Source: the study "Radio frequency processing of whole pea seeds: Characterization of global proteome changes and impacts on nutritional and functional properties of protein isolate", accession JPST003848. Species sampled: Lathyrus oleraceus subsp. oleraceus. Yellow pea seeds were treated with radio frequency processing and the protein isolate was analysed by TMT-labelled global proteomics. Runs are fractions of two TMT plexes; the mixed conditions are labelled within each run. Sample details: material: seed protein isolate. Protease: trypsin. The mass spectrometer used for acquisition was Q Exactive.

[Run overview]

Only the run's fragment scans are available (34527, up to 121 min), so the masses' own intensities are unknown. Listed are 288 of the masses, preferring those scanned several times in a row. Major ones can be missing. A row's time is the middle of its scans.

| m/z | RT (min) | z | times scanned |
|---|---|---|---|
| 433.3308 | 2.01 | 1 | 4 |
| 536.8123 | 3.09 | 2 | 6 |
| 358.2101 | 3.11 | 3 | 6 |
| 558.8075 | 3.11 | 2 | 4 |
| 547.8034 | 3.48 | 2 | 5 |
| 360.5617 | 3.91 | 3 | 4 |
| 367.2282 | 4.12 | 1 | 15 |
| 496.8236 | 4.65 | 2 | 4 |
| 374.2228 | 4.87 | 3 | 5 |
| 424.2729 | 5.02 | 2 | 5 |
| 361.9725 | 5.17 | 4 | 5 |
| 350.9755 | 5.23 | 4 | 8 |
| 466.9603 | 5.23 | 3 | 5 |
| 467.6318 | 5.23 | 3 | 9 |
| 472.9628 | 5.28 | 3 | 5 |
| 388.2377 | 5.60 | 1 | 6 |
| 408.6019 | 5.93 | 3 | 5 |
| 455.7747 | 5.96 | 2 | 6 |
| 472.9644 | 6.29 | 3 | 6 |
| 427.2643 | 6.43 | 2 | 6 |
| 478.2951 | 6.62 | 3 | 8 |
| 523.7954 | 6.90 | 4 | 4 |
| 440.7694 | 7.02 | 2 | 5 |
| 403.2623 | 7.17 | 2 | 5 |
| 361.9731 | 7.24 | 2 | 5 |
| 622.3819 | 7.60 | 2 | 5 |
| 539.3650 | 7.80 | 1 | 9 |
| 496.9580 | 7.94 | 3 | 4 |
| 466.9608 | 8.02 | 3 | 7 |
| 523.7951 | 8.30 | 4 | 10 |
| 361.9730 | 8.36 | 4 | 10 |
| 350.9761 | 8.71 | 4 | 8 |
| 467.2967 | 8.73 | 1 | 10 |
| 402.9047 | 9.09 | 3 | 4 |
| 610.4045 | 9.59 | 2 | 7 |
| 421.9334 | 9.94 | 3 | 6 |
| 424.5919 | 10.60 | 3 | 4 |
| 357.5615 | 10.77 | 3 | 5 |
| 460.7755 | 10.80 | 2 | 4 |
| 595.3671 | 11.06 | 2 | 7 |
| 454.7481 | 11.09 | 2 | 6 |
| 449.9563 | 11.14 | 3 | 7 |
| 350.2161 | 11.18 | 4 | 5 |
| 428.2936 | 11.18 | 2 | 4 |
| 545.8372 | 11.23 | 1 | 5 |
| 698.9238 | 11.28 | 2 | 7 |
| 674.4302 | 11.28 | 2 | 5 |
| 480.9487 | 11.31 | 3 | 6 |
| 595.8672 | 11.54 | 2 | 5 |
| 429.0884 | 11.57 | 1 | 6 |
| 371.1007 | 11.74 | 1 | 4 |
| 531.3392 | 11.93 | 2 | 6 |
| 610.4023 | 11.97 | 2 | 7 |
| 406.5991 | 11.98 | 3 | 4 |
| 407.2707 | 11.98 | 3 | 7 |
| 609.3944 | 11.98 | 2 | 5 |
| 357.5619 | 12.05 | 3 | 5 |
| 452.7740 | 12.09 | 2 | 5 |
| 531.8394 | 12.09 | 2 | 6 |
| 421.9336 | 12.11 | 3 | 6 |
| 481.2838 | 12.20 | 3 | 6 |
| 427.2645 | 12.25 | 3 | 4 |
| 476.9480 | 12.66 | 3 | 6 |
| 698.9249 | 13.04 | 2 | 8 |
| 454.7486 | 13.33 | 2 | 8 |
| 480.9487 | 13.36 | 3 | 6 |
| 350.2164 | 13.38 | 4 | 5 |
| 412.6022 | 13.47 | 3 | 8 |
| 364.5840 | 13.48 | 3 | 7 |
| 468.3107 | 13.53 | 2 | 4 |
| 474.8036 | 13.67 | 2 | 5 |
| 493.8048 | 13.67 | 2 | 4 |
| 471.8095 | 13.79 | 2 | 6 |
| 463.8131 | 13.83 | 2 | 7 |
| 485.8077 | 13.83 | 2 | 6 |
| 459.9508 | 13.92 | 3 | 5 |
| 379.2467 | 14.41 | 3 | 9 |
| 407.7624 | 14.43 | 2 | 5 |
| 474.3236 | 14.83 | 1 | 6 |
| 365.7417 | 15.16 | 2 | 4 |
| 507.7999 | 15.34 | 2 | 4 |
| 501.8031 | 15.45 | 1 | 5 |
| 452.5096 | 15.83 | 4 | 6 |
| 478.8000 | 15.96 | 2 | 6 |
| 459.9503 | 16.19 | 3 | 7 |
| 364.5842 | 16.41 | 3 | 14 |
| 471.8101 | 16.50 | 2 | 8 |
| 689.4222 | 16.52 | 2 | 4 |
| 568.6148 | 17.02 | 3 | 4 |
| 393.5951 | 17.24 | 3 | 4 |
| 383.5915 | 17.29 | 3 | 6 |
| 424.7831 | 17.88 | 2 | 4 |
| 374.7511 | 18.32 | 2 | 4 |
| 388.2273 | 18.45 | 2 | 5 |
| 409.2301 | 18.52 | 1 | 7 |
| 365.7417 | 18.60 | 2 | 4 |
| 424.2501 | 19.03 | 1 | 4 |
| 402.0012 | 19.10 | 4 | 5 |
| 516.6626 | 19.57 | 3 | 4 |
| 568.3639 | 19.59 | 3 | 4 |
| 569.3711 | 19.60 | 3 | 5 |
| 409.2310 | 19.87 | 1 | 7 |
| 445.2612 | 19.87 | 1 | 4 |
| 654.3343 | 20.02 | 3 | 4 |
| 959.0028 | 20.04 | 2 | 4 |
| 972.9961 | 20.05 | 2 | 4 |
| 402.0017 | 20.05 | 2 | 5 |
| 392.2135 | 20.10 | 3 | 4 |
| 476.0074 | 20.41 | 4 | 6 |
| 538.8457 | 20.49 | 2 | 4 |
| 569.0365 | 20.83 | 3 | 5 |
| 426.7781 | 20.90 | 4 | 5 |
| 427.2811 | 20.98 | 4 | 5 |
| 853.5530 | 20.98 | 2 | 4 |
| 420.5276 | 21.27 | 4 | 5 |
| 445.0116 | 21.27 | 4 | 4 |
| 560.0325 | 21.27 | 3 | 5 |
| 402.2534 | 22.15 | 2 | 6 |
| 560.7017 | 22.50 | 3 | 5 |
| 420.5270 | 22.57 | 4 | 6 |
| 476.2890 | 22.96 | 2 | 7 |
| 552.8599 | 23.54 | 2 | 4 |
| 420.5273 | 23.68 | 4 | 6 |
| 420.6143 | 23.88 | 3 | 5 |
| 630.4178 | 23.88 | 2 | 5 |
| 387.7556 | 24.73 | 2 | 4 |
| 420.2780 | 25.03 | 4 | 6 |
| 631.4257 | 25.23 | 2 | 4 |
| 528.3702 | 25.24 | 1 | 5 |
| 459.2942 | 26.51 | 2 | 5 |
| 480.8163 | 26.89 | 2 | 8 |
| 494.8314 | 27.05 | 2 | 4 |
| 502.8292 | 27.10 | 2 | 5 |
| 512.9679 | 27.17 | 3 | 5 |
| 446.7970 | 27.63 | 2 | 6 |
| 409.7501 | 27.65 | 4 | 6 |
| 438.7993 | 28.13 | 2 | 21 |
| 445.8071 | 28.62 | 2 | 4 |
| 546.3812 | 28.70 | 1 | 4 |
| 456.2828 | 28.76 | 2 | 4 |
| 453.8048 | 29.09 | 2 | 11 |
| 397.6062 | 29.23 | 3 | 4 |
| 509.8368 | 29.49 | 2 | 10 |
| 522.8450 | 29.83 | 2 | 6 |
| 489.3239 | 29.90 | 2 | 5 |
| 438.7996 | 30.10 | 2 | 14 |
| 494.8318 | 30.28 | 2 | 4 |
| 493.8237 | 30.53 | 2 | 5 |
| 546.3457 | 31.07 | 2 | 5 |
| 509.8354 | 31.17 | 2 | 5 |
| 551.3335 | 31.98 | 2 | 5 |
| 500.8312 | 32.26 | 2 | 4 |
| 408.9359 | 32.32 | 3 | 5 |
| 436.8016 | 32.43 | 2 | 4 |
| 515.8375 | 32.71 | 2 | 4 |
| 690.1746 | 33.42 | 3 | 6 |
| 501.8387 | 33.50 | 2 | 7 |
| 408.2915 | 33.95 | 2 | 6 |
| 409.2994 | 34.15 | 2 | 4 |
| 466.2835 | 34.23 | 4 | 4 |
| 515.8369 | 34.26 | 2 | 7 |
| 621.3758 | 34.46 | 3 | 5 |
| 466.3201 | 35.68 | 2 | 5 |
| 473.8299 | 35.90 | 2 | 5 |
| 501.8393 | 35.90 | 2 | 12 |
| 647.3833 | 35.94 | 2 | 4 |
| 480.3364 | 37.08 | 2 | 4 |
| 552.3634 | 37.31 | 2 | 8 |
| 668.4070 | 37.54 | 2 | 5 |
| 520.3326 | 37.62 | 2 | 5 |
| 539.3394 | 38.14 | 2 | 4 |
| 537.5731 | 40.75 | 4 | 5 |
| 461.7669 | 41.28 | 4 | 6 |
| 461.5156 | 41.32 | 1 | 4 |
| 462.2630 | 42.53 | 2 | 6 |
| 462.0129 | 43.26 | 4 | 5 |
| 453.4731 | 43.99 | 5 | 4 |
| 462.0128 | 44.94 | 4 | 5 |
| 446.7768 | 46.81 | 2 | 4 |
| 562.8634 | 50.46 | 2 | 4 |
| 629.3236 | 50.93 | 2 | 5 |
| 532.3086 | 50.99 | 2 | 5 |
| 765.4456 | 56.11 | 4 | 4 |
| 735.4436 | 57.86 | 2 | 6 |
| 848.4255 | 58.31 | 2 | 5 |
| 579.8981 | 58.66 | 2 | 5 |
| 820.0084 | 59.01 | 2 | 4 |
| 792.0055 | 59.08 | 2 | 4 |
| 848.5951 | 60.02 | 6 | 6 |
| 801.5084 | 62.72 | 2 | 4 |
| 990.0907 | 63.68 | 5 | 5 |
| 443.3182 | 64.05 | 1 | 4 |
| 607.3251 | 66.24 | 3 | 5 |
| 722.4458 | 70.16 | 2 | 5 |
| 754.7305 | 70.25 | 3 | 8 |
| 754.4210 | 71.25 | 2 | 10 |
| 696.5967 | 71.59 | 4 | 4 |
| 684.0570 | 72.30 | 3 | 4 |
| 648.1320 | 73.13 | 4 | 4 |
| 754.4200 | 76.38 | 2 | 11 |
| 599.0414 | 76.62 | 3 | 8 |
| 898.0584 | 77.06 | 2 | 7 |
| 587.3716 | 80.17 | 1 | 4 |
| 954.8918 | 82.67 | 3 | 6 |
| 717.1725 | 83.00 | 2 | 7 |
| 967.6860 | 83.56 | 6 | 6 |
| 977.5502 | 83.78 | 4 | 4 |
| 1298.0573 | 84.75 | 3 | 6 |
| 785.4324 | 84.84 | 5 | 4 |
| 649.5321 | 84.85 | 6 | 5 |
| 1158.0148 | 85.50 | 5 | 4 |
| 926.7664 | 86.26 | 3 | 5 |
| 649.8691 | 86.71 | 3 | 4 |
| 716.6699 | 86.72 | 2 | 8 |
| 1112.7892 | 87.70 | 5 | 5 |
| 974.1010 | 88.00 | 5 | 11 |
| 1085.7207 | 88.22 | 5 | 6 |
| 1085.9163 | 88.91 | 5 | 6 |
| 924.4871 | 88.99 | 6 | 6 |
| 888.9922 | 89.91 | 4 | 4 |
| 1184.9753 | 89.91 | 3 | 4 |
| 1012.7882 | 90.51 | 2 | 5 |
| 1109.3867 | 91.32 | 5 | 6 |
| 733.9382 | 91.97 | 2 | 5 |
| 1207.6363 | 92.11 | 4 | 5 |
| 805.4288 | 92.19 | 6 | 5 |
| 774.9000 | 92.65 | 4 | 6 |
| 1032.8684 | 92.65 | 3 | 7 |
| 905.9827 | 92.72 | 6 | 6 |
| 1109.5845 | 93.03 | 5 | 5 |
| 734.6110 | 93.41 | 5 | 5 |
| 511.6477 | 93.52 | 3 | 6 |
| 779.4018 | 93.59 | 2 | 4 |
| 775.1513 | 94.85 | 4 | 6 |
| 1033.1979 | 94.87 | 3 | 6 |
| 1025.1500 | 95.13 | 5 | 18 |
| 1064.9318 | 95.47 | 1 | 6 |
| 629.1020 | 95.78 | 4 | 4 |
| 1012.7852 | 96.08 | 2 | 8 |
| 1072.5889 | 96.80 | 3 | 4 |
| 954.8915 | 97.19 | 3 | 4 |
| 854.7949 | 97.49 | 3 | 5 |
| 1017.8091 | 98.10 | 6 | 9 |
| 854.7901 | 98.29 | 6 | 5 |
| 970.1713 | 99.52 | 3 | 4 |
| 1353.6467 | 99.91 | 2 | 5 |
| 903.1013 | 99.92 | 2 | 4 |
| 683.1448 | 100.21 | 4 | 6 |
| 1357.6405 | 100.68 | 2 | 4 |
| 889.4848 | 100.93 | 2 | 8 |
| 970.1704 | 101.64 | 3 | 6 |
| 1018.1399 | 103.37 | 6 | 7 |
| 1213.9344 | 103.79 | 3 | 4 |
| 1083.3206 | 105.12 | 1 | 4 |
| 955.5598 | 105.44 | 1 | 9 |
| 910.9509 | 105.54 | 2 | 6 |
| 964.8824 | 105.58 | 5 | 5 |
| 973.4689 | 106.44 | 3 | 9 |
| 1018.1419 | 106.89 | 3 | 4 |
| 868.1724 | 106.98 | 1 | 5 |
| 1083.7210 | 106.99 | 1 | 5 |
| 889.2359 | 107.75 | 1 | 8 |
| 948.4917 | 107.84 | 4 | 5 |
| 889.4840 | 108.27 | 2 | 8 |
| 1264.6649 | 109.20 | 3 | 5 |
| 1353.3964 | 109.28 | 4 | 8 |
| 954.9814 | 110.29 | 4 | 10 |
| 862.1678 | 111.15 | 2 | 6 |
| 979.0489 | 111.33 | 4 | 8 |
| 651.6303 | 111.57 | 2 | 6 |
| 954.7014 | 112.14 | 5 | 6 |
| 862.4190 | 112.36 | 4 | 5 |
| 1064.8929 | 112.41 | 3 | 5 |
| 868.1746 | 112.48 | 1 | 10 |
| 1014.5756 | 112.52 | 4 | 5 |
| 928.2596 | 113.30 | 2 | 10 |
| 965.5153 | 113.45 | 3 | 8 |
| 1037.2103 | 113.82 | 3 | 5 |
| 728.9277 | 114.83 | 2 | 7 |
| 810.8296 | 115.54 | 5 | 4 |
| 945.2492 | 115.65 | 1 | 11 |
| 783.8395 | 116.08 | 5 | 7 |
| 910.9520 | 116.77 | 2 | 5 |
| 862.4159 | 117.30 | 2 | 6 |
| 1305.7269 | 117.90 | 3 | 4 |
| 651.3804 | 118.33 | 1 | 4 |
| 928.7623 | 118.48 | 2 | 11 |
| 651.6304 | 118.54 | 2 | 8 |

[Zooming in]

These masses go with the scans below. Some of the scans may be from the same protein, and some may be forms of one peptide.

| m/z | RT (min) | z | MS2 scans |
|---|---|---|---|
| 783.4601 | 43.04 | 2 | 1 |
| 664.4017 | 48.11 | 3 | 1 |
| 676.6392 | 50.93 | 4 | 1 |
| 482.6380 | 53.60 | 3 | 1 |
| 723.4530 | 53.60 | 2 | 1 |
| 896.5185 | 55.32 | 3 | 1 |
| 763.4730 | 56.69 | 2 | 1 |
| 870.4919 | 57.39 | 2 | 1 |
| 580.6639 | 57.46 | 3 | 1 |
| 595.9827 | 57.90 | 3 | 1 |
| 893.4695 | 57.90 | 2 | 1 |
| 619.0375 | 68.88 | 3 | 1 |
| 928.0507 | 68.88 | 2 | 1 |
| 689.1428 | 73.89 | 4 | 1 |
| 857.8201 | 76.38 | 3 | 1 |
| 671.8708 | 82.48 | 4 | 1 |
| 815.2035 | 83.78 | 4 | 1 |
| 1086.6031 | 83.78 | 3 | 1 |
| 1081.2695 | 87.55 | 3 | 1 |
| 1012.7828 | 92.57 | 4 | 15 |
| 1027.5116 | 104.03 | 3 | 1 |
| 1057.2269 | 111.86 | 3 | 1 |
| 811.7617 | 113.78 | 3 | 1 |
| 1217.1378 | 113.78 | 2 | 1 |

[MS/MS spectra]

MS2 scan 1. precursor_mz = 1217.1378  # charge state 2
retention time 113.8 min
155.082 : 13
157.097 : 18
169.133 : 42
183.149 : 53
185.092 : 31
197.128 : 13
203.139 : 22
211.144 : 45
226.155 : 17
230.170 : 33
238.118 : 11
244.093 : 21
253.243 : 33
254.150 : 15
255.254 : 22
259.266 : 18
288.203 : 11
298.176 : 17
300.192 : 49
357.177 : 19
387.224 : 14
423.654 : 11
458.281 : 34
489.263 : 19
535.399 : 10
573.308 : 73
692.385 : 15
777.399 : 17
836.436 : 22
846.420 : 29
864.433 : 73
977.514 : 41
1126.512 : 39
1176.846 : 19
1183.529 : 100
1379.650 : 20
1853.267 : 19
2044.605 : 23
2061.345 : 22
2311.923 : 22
Ranking:
1) [+229.1629]-IDDFGSLC[+45.9877]GPVLDQVIVSPLA (prob. 90%)
Protein: DUF642 domain-containing protein (KIW84_055842, A0A9D4WXS4)
Interpreted peaks:
  155.082 internal GP
  157.097 internal SP-CO
  169.133 internal PV-CO
  183.149 internal PL-CO
  185.092 internal SP
  197.128 internal PV
  203.139 y2
  211.144 internal PL
  230.170 whole tag
  244.093 internal DQ
  254.150 internal GPV
  298.176 internal SPL
  300.192 y3
  357.177 internal LDQ
  387.224 y4
  458.281 b2
  573.308 b3
  777.399 b5
  836.436 a6
  846.420 b6-H2O
  864.433 b6
  977.514 b7
  1126.512 b8
  1183.529 b9
  1379.650 b11

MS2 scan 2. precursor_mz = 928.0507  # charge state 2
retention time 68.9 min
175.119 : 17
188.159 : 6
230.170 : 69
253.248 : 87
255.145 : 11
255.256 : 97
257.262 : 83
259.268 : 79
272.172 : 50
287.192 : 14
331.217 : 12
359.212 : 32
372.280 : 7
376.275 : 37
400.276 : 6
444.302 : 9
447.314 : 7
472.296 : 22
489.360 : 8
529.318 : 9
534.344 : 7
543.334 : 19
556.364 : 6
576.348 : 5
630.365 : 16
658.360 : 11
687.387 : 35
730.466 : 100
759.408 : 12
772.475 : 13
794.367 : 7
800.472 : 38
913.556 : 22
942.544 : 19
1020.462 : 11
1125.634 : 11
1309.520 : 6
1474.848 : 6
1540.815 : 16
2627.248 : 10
Ranking:
1) [TMT6plex]-EIASGIIPDPGSLK[TMT6plex] (prob. 99%)
Protein: Water stress and hypersensitive response domain-containing protein (KIW84_045346, A0A9D5AWM0)
Interpreted peaks:
  230.170 whole tag
  331.217 a1
  359.212 b1
  376.275 y1
  444.302 a2
  472.296 b2
  489.360 y2
  543.334 b3
  576.348 y9-NH3^2
  630.365 b4
  687.387 b5
  730.466 y5
  772.475 a6
  800.472 b6
  913.556 b7
  942.544 y7
  1125.634 b9

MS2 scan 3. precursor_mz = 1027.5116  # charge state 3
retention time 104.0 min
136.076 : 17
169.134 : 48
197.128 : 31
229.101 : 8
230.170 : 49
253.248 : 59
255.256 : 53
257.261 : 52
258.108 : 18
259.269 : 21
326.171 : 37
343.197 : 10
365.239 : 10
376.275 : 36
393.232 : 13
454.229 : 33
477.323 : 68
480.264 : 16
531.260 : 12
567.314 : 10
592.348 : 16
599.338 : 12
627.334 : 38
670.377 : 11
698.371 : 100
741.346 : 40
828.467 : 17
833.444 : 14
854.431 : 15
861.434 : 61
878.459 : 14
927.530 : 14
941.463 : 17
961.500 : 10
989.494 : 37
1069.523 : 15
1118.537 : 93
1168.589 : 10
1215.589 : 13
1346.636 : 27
Ranking:
1) [+229.1629]-YSFAYQEPMPVEQLVQSLC[+45.9877]DTK[+229.1629] (prob. 90%)
Protein: Proteasome subunit alpha type (KIW84_024936, A0A9D4YI37)
Interpreted peaks:
  136.076 imm. Y
  169.134 internal PV-CO
  197.128 internal PV
  229.101 internal PM
  230.170 whole tag
  258.108 internal QE
  326.171 internal PVE
  365.239 a1
  376.275 y1
  393.232 b1
  454.229 internal PVEQ
  477.323 y2
  480.264 b2
  567.314 internal PVEQL
  592.348 y3
  599.338 a3
  627.334 b3
  670.377 a4
  698.371 b4
  741.346 y4
  833.444 a5
  854.431 y5
  861.434 b5
  941.463 y6
  961.500 a6
  989.494 b6
  1069.523 y7
  1118.537 b7
  1168.589 y8
  1215.589 b8
  1346.636 b9

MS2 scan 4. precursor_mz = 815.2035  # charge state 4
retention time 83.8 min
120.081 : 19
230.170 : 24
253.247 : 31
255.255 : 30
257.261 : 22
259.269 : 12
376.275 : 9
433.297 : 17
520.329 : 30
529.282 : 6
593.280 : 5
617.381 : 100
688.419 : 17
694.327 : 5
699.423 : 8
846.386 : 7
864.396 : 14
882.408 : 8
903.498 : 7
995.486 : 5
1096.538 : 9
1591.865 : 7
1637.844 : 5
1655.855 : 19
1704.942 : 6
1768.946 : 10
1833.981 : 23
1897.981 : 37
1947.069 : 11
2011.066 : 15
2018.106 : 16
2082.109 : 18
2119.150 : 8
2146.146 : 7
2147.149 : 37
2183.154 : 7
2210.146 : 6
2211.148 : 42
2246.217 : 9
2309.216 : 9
Ranking:
1) [TMT6plex]-TM[Oxidation]DTTSLTSDK[TMT6plex]LELAEVFLAPSGK[TMT6plex] (prob. 99%)
Protein: Proteasome subunit alpha type (KIW84_024936, A0A9D4YI37)
Interpreted peaks:
  120.081 imm. F
  230.170 whole tag
  376.275 y1
  433.297 y2
  520.329 y3
  529.282 b3-CH4SO
  593.280 b3
  617.381 y4
  688.419 y5
  694.327 b4
  864.396 b6-H2O
  882.408 b6
  995.486 b7
  1096.538 b8
  1591.865 b11-CH4SO
  1637.844 b11-H2O
  1655.855 b11
  1704.942 b12-CH4SO
  1768.946 b12
  1833.981 b13-CH4SO
  1897.981 b13
  1947.069 b14-CH4SO
  2011.066 b14
  2018.106 b15-CH4SO
  2082.109 b15
  2147.149 b16-CH4SO
  2183.154 a16
  2211.148 b16
  2246.217 b17-CH4SO

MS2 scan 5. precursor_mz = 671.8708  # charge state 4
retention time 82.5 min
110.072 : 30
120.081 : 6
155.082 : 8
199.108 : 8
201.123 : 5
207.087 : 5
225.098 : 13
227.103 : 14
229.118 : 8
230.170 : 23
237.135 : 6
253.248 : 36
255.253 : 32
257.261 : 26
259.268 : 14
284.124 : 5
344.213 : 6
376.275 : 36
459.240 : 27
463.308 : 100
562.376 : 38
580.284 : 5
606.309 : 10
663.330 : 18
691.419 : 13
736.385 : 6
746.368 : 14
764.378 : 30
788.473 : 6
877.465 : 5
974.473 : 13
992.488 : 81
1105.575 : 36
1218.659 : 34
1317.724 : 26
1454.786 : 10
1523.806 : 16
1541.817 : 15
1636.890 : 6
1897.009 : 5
Ranking:
1) [TMT6plex]-NDFGTIDILVHSLANGPEVSK[TMT6plex] (prob. 99%)
Protein: Enoyl-[acyl-carrier-protein] reductase [NADH], chloroplastic (KIW84_034698, A0A9D4Y040)
Interpreted peaks:
  110.072 imm. H
  120.081 imm. F
  155.082 internal GP
  199.108 internal PE-CO
  201.123 internal SL
  207.087 internal HS-H2O
  225.098 internal HS
  227.103 internal PE
  229.118 internal ID
  230.170 whole tag
  237.135 internal VH
  284.124 internal GPE
  344.213 b1
  376.275 y1
  459.240 b2
  463.308 y2
  562.376 y3
  606.309 b3
  663.330 b4
  691.419 y4
  736.385 a5
  746.368 b5-H2O
  764.378 b5
  788.473 y5
  877.465 b6
  974.473 b7-H2O
  992.488 b7
  1105.575 b8
  1218.659 b9
  1317.724 b10
  1454.786 b11
  1523.806 b12-H2O
  1541.817 b12
  1636.890 b13-H2O
  1897.009 b16

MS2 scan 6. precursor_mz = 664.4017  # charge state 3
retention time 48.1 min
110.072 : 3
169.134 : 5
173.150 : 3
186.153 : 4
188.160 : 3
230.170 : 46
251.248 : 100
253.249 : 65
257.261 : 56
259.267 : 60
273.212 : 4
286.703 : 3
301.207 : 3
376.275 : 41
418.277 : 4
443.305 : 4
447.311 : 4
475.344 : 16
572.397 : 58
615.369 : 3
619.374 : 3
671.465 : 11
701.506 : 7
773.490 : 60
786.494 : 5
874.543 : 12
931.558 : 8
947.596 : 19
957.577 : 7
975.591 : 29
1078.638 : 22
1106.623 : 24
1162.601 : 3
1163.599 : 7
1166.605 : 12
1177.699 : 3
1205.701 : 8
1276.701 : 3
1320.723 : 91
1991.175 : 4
Ranking:
1) [TMT6plex]-AK[TMT6plex]DTTMVDVPVK[TMT6plex] (prob. 99%)
Protein: Water stress and hypersensitive response domain-containing protein (KIW84_045346, A0A9D5AWM0)
Interpreted peaks:
  230.170 whole tag
  273.212 a1
  286.703 y3^2
  301.207 b1
  376.275 y1
  475.344 y2
  572.397 y3
  671.465 y4
  773.490 b3
  786.494 y5
  874.543 b4
  947.596 a5
  957.577 b5-H2O
  975.591 b5
  1078.638 a6
  1106.623 b6
  1177.699 a7
  1205.701 b7
  1320.723 b8
  1991.175 p

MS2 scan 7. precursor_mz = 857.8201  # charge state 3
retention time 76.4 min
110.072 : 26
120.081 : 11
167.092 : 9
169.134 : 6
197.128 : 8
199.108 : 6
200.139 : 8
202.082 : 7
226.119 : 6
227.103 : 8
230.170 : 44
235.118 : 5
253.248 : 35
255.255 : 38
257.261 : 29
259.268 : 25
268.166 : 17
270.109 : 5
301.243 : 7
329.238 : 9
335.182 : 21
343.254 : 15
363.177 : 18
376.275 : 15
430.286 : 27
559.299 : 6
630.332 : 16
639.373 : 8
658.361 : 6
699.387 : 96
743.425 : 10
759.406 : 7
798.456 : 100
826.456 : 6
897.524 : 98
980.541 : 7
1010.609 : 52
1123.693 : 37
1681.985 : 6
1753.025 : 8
Ranking: unassigned

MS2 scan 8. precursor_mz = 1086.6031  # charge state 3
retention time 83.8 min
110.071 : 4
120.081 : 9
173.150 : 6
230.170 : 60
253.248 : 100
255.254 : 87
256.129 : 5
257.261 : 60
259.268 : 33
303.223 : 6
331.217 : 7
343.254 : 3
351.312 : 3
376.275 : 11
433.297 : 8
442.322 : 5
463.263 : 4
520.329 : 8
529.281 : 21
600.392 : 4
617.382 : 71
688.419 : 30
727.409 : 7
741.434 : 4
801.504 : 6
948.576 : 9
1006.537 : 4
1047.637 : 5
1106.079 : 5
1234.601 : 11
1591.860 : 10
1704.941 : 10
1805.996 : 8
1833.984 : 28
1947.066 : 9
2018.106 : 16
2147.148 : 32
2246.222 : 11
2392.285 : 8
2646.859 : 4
Same neutral mass as scan 4, at another charge and at about the same time. Shared peaks include that scan's y1, y2, y3, y4 and y5.
Ranking:
1) [TMT6plex]-TM[Oxidation]DTTSLTSDK[TMT6plex]LELAEVFLAPSGK[TMT6plex] (prob. 90%)
Protein: Proteasome subunit alpha type (KIW84_024936, A0A9D4YI37)
Interpreted peaks:
  120.081 imm. F
  230.170 whole tag
  256.129 internal APS
  303.223 a1
  331.217 b1
  376.275 y1
  433.297 y2
  520.329 y3
  529.281 b3-CH4SO
  600.392 internal K[TMT6plex]LE
  617.382 y4
  688.419 y5
  801.504 y6
  948.576 y7
  1047.637 y8
  1106.079 b16^2
  1234.601 b10-CH4SO
  1591.860 b11-CH4SO
  1704.941 b12-CH4SO
  1833.984 b13-CH4SO
  1947.066 b14-CH4SO
  2018.106 b15-CH4SO
  2147.148 b16-CH4SO
  2246.222 b17-CH4SO

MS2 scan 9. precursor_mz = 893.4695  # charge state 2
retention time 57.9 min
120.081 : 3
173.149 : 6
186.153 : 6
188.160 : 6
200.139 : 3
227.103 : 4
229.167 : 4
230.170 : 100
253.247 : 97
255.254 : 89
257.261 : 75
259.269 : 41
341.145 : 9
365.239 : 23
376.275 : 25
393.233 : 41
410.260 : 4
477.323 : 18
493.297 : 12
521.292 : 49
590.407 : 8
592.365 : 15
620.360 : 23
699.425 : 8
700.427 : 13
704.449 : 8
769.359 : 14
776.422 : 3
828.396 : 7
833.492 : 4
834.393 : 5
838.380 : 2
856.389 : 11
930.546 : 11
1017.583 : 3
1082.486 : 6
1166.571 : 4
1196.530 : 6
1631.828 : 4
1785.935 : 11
Ranking:
1) [+229.1629]-YQVC[+45.9877]SPENLTK[+229.1629] (prob. 90%)
Protein: Proteasome subunit alpha type (KIW84_024936, A0A9D4YI37)
Interpreted peaks:
  230.170 whole tag
  341.145 internal PEN
  365.239 a1
  376.275 y1
  393.233 b1
  477.323 y2
  493.297 a2
  521.292 b2
  590.407 y3
  592.365 a3
  620.360 b3
  704.449 y4
  769.359 b4
  828.396 a5
  833.492 y5
  838.380 b5-H2O
  856.389 b5
  930.546 y6
  1017.583 y7
  1082.486 b7
  1166.571 y8
  1196.530 b8
  1785.935 p

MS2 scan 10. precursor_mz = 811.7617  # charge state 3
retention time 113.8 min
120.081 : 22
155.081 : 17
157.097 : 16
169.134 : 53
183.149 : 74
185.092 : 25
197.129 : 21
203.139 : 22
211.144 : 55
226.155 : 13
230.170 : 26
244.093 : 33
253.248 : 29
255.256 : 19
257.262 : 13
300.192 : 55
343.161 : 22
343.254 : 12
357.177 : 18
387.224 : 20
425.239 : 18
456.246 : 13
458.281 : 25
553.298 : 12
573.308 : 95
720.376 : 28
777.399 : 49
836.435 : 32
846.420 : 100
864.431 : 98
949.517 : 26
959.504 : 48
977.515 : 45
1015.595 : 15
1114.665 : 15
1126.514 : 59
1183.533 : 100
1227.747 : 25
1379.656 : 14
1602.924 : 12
The same neutral mass as scan 1, in a different charge state and at about the same time. Recurring here: scan 1's b6, b7, b8, b9, b11, y2, y3 and y4.
Ranking:
1) [+229.1629]-IDDFGSLC[+45.9877]GPVLDQVIVSPLA (prob. 90%)
Protein: DUF642 domain-containing protein (KIW84_055842, A0A9D4WXS4)
Interpreted peaks:
  120.081 imm. F
  155.081 internal GP
  157.097 internal SP-CO
  169.134 internal PV-CO
  183.149 internal PL-CO
  185.092 internal SP
  197.129 internal PV
  203.139 y2
  211.144 internal PL
  230.170 whole tag
  244.093 internal DQ
  300.192 y3
  343.161 internal DQV
  343.254 b1
  357.177 internal LDQ
  387.224 y4
  425.239 internal PVLD
  456.246 internal VLDQ
  458.281 b2
  553.298 internal PVLDQ
  573.308 b3
  720.376 b4
  777.399 b5
  836.435 a6
  846.420 b6-H2O
  864.431 b6
  949.517 a7
  959.504 b7-H2O
  977.515 b7
  1126.514 b8
  1183.533 b9
  1379.656 b11

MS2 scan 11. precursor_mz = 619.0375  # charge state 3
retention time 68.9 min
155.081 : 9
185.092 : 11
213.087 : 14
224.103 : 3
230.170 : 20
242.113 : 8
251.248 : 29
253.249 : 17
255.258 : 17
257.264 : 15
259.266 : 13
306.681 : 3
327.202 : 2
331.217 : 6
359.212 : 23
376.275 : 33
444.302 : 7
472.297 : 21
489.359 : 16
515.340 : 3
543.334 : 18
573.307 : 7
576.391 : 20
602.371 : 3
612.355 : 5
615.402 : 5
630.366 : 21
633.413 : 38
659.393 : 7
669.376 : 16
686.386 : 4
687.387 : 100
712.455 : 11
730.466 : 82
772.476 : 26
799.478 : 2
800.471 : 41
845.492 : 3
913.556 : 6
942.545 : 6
The same neutral mass as scan 2, at another charge and at about the same time. The peaks in common include scan 2's b4, b5, b6, b7, y1, y2, y5 and y7.
Ranking:
1) [TMT6plex]-EIASGIIPDPGSLK[TMT6plex] (prob. 99%)
Protein: Water stress and hypersensitive response domain-containing protein (KIW84_045346, A0A9D5AWM0)
Interpreted peaks:
  155.081 internal PG
  185.092 internal PD-CO
  213.087 internal PD
  224.103 internal PGS-H2O
  230.170 whole tag
  242.113 internal PGS
  331.217 a1
  359.212 b1
  376.275 y1
  444.302 a2
  472.297 b2
  489.359 y2
  515.340 a3
  543.334 b3
  576.391 y3
  602.371 a4
  612.355 b4-H2O
  615.402 y4-H2O
  630.366 b4
  633.413 y4
  659.393 a5
  669.376 b5-H2O
  687.387 b5
  712.455 y5-H2O
  730.466 y5
  772.476 a6
  800.471 b6
  845.492 y6
  913.556 b7
  942.545 y7

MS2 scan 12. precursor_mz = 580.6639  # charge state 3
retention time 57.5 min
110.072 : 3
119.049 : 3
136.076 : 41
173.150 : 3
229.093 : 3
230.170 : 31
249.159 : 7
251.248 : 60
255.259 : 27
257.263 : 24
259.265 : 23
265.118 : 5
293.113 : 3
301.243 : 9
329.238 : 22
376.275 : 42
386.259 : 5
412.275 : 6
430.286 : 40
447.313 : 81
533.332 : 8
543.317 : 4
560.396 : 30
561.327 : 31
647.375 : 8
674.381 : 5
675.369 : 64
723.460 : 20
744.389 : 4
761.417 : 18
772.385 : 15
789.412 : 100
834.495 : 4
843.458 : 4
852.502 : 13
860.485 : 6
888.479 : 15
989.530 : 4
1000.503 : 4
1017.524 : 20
Ranking:
1) [TMT6plex]-VTMNNVEYLAK[TMT6plex] (prob. 99%)
Protein: Water stress and hypersensitive response domain-containing protein (KIW84_045346, A0A9D5AWM0)
Interpreted peaks:
  136.076 imm. Y
  229.093 internal NN
  230.170 whole tag
  265.118 internal EY-CO
  293.113 internal EY
  301.243 a1
  329.238 b1
  376.275 y1
  412.275 b2-H2O
  430.286 b2
  447.313 y2
  533.332 a3
  543.317 b3-H2O
  560.396 y3
  561.327 b3
  647.375 a4
  675.369 b4
  723.460 y4
  761.417 a5
  772.385 b5-NH3
  789.412 b5
  834.495 y5-H2O
  852.502 y5
  860.485 a6
  888.479 b6
  989.530 a7
  1000.503 b7-NH3
  1017.524 b7

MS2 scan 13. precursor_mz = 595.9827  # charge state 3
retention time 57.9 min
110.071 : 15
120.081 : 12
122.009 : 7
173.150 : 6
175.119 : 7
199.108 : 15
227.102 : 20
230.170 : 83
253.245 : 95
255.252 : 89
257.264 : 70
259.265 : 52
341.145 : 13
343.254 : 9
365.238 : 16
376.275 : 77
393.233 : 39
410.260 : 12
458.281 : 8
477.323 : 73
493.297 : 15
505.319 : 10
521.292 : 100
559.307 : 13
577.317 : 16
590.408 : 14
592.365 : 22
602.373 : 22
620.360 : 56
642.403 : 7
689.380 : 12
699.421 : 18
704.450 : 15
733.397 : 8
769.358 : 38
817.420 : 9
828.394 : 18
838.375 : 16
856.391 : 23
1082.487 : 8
Same neutral mass as scan 9, in a different charge state and at about the same time. The peaks in common include scan 9's b3, b4, b5, b7, y1, y2, y3 and y4.
Ranking:
1) [+229.1629]-YQVC[+45.9877]SPENLTK[+229.1629] (prob. 90%)
Protein: Proteasome subunit alpha type (KIW84_024936, A0A9D4YI37)
Interpreted peaks:
  199.108 internal PE-CO
  227.102 internal PE
  230.170 whole tag
  341.145 internal PEN
  365.238 a1
  376.275 y1
  393.233 b1
  477.323 y2
  493.297 a2
  521.292 b2
  590.408 y3
  592.365 a3
  620.360 b3
  704.450 y4
  769.358 b4
  828.394 a5
  838.375 b5-H2O
  856.391 b5
  1082.487 b7

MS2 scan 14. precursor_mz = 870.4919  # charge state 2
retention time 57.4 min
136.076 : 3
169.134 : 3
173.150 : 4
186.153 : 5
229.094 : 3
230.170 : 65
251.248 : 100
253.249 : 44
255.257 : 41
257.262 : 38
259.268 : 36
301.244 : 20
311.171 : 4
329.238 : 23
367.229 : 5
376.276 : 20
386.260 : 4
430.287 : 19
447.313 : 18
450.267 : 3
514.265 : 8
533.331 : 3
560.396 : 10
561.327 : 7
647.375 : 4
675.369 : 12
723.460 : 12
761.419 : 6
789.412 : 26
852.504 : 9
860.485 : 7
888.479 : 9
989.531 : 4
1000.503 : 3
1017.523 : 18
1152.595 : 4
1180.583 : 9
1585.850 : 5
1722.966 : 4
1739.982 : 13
The same neutral mass as scan 12, in a different charge state and at about the same time. Recurring here: that scan's b5, b6, b7, y1, y2, y3, y4 and y5.
Ranking:
1) [TMT6plex]-VTMNNVEYLAK[TMT6plex] (prob. 99%)
Protein: Water stress and hypersensitive response domain-containing protein (KIW84_045346, A0A9D5AWM0)
Interpreted peaks:
  136.076 imm. Y
  230.170 whole tag
  301.244 a1
  329.238 b1
  376.276 y1
  430.287 b2
  447.313 y2
  533.331 a3
  560.396 y3
  561.327 b3
  647.375 a4
  675.369 b4
  723.460 y4
  761.419 a5
  789.412 b5
  852.504 y5
  860.485 a6
  888.479 b6
  989.531 a7
  1000.503 b7-NH3
  1017.523 b7
  1152.595 a8
  1180.583 b8
  1739.982 p

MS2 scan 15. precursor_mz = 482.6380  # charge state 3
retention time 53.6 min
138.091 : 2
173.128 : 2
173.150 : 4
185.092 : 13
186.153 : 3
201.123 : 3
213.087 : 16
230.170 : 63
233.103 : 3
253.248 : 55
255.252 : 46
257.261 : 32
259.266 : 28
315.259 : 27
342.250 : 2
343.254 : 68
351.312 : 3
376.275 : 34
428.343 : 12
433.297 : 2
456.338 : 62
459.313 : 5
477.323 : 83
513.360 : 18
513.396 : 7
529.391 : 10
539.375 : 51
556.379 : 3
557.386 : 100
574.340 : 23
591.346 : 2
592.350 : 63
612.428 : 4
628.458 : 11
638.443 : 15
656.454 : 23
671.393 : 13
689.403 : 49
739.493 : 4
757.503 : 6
Ranking:
1) [TMT6plex]-LITVTPDTK[TMT6plex] (prob. 99%)
Protein: CBS domain-containing protein cbsx3 (KIW84_021576, A0A9D5B9J6)
Interpreted peaks:
  173.128 internal TV-CO
  185.092 internal PD-CO
  201.123 internal TV
  213.087 internal PD
  230.170 whole tag
  315.259 a1
  343.254 b1
  376.275 y1
  428.343 a2
  456.338 b2
  459.313 y2-H2O
  477.323 y2
  529.391 a3
  539.375 b3-H2O
  557.386 b3
  574.340 y3-H2O
  592.350 y3
  628.458 a4
  638.443 b4-H2O
  656.454 b4
  671.393 y4-H2O
  689.403 y4
  739.493 b5-H2O
  757.503 b5

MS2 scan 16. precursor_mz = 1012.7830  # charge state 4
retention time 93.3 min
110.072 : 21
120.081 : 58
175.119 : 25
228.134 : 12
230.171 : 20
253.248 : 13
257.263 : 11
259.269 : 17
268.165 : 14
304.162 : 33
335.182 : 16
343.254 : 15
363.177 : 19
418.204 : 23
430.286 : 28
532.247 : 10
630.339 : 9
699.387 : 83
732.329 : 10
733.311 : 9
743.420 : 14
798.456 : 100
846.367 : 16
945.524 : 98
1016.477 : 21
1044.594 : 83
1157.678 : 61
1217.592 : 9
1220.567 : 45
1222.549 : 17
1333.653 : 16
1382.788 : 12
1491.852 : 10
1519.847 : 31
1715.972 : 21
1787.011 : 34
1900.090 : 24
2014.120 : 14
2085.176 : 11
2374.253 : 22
Ranking: not identified

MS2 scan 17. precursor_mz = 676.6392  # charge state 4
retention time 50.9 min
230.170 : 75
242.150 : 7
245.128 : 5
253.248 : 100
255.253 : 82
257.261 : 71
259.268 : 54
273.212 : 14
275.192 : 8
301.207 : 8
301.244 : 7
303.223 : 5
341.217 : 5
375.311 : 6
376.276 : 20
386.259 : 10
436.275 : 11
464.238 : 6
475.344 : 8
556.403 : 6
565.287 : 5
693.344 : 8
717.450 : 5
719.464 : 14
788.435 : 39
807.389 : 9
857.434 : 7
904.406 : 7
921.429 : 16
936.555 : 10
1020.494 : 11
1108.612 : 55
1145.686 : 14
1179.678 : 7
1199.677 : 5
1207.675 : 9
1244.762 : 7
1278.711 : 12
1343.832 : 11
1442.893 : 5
Ranking:
1) [TMT6plex]-SM[Oxidation]TQNNVGALVVVK[TMT6plex]PGEEK[TMT6plex] (prob. 99%)
Protein: CBS domain-containing protein cbsx3 (KIW84_021576, A0A9D5B9J6)
Interpreted peaks:
  230.170 whole tag
  242.150 internal GAL
  341.217 internal VGAL
  376.276 y1
  464.238 b2
  556.403 internal VVK[TMT6plex]
  565.287 b3
  693.344 b4
  788.435 y5
  807.389 b5
  857.434 b6-CH4SO
  904.406 b6-NH3
  921.429 b6
  1020.494 b7
  1145.686 y6
  1244.762 y7
  1343.832 y8
  1442.893 y9

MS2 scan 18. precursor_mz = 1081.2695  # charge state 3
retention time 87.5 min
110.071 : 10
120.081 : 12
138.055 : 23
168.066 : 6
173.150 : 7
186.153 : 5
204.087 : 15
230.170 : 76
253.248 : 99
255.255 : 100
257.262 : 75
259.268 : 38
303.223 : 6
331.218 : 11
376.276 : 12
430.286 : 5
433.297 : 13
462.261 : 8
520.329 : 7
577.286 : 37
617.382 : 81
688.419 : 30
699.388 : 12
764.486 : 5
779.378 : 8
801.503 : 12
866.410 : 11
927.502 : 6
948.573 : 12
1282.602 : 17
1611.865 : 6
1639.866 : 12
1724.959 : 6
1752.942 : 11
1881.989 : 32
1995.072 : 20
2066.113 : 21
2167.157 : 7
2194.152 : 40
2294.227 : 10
Against scan 4, the neutral mass is about 16.00 Da lighter. The peaks in common include that scan's y1, y2, y3, y4 and y5. Moved by the same mass: that scan's b3 to 577.286, b6 to 866.410, b11 to 1639.866, b12 to 1752.942, b13 to 1881.989.
Ranking:
1) [TMT6plex]-TMDTTSLTSDK[TMT6plex]LELAEVFLAPSGK[TMT6plex] (prob. 99%)
Protein: Proteasome subunit alpha type (KIW84_024936, A0A9D4YI37)
Interpreted peaks:
  120.081 imm. F
  230.170 whole tag
  303.223 a1
  331.218 b1
  376.276 y1
  433.297 y2
  462.261 b2
  520.329 y3
  577.286 b3
  617.382 y4
  688.419 y5
  779.378 b5
  801.503 y6
  866.410 b6
  948.573 y7
  1282.602 b10
  1611.865 a11
  1639.866 b11
  1724.959 a12
  1752.942 b12
  1881.989 b13
  1995.072 b14
  2066.113 b15
  2294.227 b17

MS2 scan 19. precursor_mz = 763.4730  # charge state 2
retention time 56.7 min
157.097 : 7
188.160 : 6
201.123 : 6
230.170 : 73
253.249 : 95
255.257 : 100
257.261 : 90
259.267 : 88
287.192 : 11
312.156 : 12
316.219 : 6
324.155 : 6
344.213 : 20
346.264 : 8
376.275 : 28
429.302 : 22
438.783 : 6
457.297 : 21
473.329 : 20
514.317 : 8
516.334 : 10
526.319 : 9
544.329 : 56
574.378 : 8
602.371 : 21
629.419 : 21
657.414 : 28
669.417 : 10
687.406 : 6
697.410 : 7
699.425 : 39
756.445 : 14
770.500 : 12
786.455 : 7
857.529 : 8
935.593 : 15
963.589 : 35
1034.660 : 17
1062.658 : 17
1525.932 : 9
Ranking: no reliable match

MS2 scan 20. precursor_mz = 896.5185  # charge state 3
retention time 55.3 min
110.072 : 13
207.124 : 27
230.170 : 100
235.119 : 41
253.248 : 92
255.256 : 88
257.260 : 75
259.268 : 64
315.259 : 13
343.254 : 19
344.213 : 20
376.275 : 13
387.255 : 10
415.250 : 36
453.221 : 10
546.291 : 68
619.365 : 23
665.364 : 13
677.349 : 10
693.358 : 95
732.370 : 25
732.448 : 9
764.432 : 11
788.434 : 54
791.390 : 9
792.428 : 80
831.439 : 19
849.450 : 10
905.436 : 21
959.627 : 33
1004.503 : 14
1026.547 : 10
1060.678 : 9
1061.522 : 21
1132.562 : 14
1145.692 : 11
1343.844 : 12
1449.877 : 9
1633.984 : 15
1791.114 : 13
Relative to scan 17, this peptide measures about 15.99 Da lighter. The peaks in common include scan 17's y1, y5 and y6. Moved by the same mass: scan 17's b4 to 677.349, b5 to 791.390, b6 to 905.436, b7 to 1004.503.
Ranking:
1) [TMT6plex]-SMTQNNVGALVVVK[TMT6plex]PGEEK[TMT6plex] (prob. 90%)
Protein: CBS domain-containing protein cbsx3 (KIW84_021576, A0A9D5B9J6)
Interpreted peaks:
  230.170 whole tag
  376.275 y1
  677.349 b4
  788.434 y5
  791.390 b5
  905.436 b6
  1004.503 b7
  1061.522 b8
  1132.562 b9
  1145.692 y6
Another precursor seems to contribute: [TMT6plex]-LFEITPEK[TMT6plex]K[TMT6plex], 2+, precursor 896.56. Ions: b3 619.365, b4 732.448, y4 959.627, y5 1060.678, y8 1449.877

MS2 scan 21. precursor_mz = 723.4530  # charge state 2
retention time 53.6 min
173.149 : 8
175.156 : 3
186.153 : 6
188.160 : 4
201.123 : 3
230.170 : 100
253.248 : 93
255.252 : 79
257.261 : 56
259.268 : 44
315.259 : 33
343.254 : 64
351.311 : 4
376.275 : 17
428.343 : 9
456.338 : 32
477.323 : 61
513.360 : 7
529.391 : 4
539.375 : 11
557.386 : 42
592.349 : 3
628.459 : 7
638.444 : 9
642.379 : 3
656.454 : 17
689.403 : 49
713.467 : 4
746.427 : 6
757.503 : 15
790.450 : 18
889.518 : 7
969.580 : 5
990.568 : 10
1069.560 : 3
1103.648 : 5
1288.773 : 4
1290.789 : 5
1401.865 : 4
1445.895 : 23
The same neutral mass as scan 15, at another charge and at about the same time. Recurring here: scan 15's b2, b3, b4, b5, y1, y2, y3 and y4.
Ranking:
1) [TMT6plex]-LITVTPDTK[TMT6plex] (prob. 99%)
Protein: CBS domain-containing protein cbsx3 (KIW84_021576, A0A9D5B9J6)
Interpreted peaks:
  201.123 internal TV
  230.170 whole tag
  315.259 a1
  343.254 b1
  376.275 y1
  428.343 a2
  456.338 b2
  477.323 y2
  529.391 a3
  539.375 b3-H2O
  557.386 b3
  592.349 y3
  628.459 a4
  638.444 b4-H2O
  656.454 b4
  689.403 y4
  757.503 b5
  790.450 y5
  889.518 y6
  969.580 b7
  990.568 y7
  1103.648 y8
  1445.895 p

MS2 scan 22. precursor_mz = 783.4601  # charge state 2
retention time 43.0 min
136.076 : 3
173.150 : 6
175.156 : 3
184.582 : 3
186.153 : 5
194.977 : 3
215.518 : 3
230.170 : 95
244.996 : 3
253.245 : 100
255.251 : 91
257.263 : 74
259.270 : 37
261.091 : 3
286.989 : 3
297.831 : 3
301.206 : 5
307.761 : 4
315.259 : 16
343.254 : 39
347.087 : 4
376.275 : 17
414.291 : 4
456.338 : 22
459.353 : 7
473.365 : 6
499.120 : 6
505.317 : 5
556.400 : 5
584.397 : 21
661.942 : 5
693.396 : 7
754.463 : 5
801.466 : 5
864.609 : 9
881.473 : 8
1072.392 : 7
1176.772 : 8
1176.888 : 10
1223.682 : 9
Ranking:
1) [TMT6plex]-LLQTSTSTEK[TMT6plex] (prob. 99%)
Protein: Proteasome subunit alpha type (KIW84_024936, A0A9D4YI37)
Interpreted peaks:
  230.170 whole tag
  315.259 a1
  343.254 b1
  376.275 y1
  456.338 b2
  505.317 y2
  556.400 a3
  584.397 b3
  693.396 y4
  754.463 b5-H2O
  881.473 y6

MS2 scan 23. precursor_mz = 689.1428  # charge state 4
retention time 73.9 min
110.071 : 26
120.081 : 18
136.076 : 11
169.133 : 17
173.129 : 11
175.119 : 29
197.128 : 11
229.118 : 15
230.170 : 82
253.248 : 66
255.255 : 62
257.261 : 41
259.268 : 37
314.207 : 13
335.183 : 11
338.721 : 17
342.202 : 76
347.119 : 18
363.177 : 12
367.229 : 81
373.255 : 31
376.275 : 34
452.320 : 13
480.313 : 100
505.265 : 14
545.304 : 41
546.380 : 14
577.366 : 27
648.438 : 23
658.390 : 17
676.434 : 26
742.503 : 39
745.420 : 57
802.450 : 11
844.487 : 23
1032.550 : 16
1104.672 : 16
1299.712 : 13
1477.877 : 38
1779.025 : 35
Ranking:
1) [TMT6plex]-HIPVISDK[TMT6plex]EMLGMVSIGDVVR (prob. 99%)
Protein: CBS domain-containing protein cbsx3 (KIW84_021576, A0A9D5B9J6)
Interpreted peaks:
  110.071 imm. H
  169.133 internal PV-CO
  175.119 y1
  197.128 internal PV
  230.170 whole tag
  338.721 b4^2
  367.229 b1
  373.255 y3
  452.320 a2
  480.313 b2
  545.304 y5
  577.366 b3
  648.438 a4
  658.390 y6
  676.434 b4
  745.420 y7
  844.487 y8
  1032.550 y10
  1477.877 b9
  1779.025 b12

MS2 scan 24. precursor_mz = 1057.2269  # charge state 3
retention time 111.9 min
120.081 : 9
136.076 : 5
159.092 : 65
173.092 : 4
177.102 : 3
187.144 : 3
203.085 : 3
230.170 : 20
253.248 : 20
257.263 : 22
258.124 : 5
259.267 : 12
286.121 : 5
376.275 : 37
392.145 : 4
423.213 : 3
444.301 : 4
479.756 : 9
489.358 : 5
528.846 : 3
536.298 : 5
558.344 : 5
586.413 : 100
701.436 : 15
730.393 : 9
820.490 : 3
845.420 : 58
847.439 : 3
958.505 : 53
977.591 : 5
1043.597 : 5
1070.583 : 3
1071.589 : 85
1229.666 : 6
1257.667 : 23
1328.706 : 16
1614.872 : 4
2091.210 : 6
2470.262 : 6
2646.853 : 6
Ranking:
1) [TMT6plex]-TINGDDLLWAMATLGFEDYIDPLK[TMT6plex] (prob. 99%)
Protein: Nuclear transcription factor Y subunit B-8 (KIW84_031715, A0A9D5B176)
Interpreted peaks:
  120.081 imm. F
  136.076 imm. Y
  159.092 imm. W
  173.092 internal AT
  203.085 internal AM
  230.170 whole tag
  258.124 internal WA
  376.275 y1
  392.145 internal FED
  444.301 b2
  489.358 y2
  558.344 b3
  586.413 y3
  701.436 y4
  730.393 b5
  845.420 b6
  847.439 y13-NH3^2
  958.505 b7
  977.591 y6
  1043.597 a8
  1071.589 b8
  1229.666 a9
  1257.667 b9
  1328.706 b10

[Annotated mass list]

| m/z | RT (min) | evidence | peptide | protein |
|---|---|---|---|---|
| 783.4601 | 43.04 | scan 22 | [TMT6plex]-LLQTSTSTEK[TMT6plex] | Proteasome subunit alpha type (A0A9D4YI37) |
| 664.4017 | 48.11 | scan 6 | [TMT6plex]-AK[TMT6plex]DTTMVDVPVK[TMT6plex] | Water stress and hypersensitive response domain-containing protein (A0A9D5AWM0) |
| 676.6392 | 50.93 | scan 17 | [TMT6plex]-SM[Oxidation]TQNNVGALVVVK[TMT6plex]PGEEK[TMT6plex] | CBS domain-containing protein cbsx3 (A0A9D5B9J6) |
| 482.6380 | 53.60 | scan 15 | [TMT6plex]-LITVTPDTK[TMT6plex] | CBS domain-containing protein cbsx3 (A0A9D5B9J6) |
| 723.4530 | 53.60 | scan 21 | [TMT6plex]-LITVTPDTK[TMT6plex] | CBS domain-containing protein cbsx3 (A0A9D5B9J6) |
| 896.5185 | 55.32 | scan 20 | [TMT6plex]-SMTQNNVGALVVVK[TMT6plex]PGEEK[TMT6plex] | CBS domain-containing protein cbsx3 (A0A9D5B9J6) |
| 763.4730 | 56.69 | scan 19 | unknown | - |
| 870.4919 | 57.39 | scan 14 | [TMT6plex]-VTMNNVEYLAK[TMT6plex] | Water stress and hypersensitive response domain-containing protein (A0A9D5AWM0) |
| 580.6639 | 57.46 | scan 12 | [TMT6plex]-VTMNNVEYLAK[TMT6plex] | Water stress and hypersensitive response domain-containing protein (A0A9D5AWM0) |
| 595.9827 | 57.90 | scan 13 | [+229.1629]-YQVC[+45.9877]SPENLTK[+229.1629] | Proteasome subunit alpha type (A0A9D4YI37) |
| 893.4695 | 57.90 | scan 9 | [+229.1629]-YQVC[+45.9877]SPENLTK[+229.1629] | Proteasome subunit alpha type (A0A9D4YI37) |
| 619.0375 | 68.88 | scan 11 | [TMT6plex]-EIASGIIPDPGSLK[TMT6plex] | Water stress and hypersensitive response domain-containing protein (A0A9D5AWM0) |
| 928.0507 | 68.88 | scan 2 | [TMT6plex]-EIASGIIPDPGSLK[TMT6plex] | Water stress and hypersensitive response domain-containing protein (A0A9D5AWM0) |
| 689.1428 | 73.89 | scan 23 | [TMT6plex]-HIPVISDK[TMT6plex]EMLGMVSIGDVVR | CBS domain-containing protein cbsx3 (A0A9D5B9J6) |
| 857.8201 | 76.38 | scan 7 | unknown | - |
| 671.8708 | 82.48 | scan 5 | [TMT6plex]-NDFGTIDILVHSLANGPEVSK[TMT6plex] | Enoyl-[acyl-carrier-protein] reductase [NADH], chloroplastic (A0A9D4Y040) |
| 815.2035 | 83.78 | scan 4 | [TMT6plex]-TM[Oxidation]DTTSLTSDK[TMT6plex]LELAEVFLAPSGK[TMT6plex] | Proteasome subunit alpha type (A0A9D4YI37) |
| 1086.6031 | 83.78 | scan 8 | [TMT6plex]-TM[Oxidation]DTTSLTSDK[TMT6plex]LELAEVFLAPSGK[TMT6plex] | Proteasome subunit alpha type (A0A9D4YI37) |
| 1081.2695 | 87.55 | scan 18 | [TMT6plex]-TMDTTSLTSDK[TMT6plex]LELAEVFLAPSGK[TMT6plex] | Proteasome subunit alpha type (A0A9D4YI37) |
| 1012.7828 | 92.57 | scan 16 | unknown | - |
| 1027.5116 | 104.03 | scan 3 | [+229.1629]-YSFAYQEPMPVEQLVQSLC[+45.9877]DTK[+229.1629] | Proteasome subunit alpha type (A0A9D4YI37) |
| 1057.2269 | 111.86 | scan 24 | [TMT6plex]-TINGDDLLWAMATLGFEDYIDPLK[TMT6plex] | Nuclear transcription factor Y subunit B-8 (A0A9D5B176) |
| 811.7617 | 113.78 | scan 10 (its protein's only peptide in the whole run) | [+229.1629]-IDDFGSLC[+45.9877]GPVLDQVIVSPLA | DUF642 domain-containing protein (A0A9D4WXS4) (rests on one peptide) |
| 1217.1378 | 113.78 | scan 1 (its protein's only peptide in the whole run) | [+229.1629]-IDDFGSLC[+45.9877]GPVLDQVIVSPLA | DUF642 domain-containing protein (A0A9D4WXS4) (rests on one peptide) |

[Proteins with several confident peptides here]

- Scans 2, 6, 11, 12 and 14: 3 peptides of Water stress and hypersensitive response domain-containing protein (KIW84_045346, A0A9D5AWM0). These scans cover residues 34-44 and 70-95 of its 148 residues.
- Scans 3, 4, 8, 9, 13, 18 and 22: 4 peptides of Proteasome subunit alpha type (KIW84_024936, A0A9D4YI37). These scans cover residues 55-64, 97-118, 199-222 and 225-235 of its 250 residues.
- Scans 15, 17, 20, 21 and 23: 3 peptides of CBS domain-containing protein cbsx3 (KIW84_021576, A0A9D5B9J6). These scans cover residues 86-104, 141-149 and 164-184 of its 205 residues.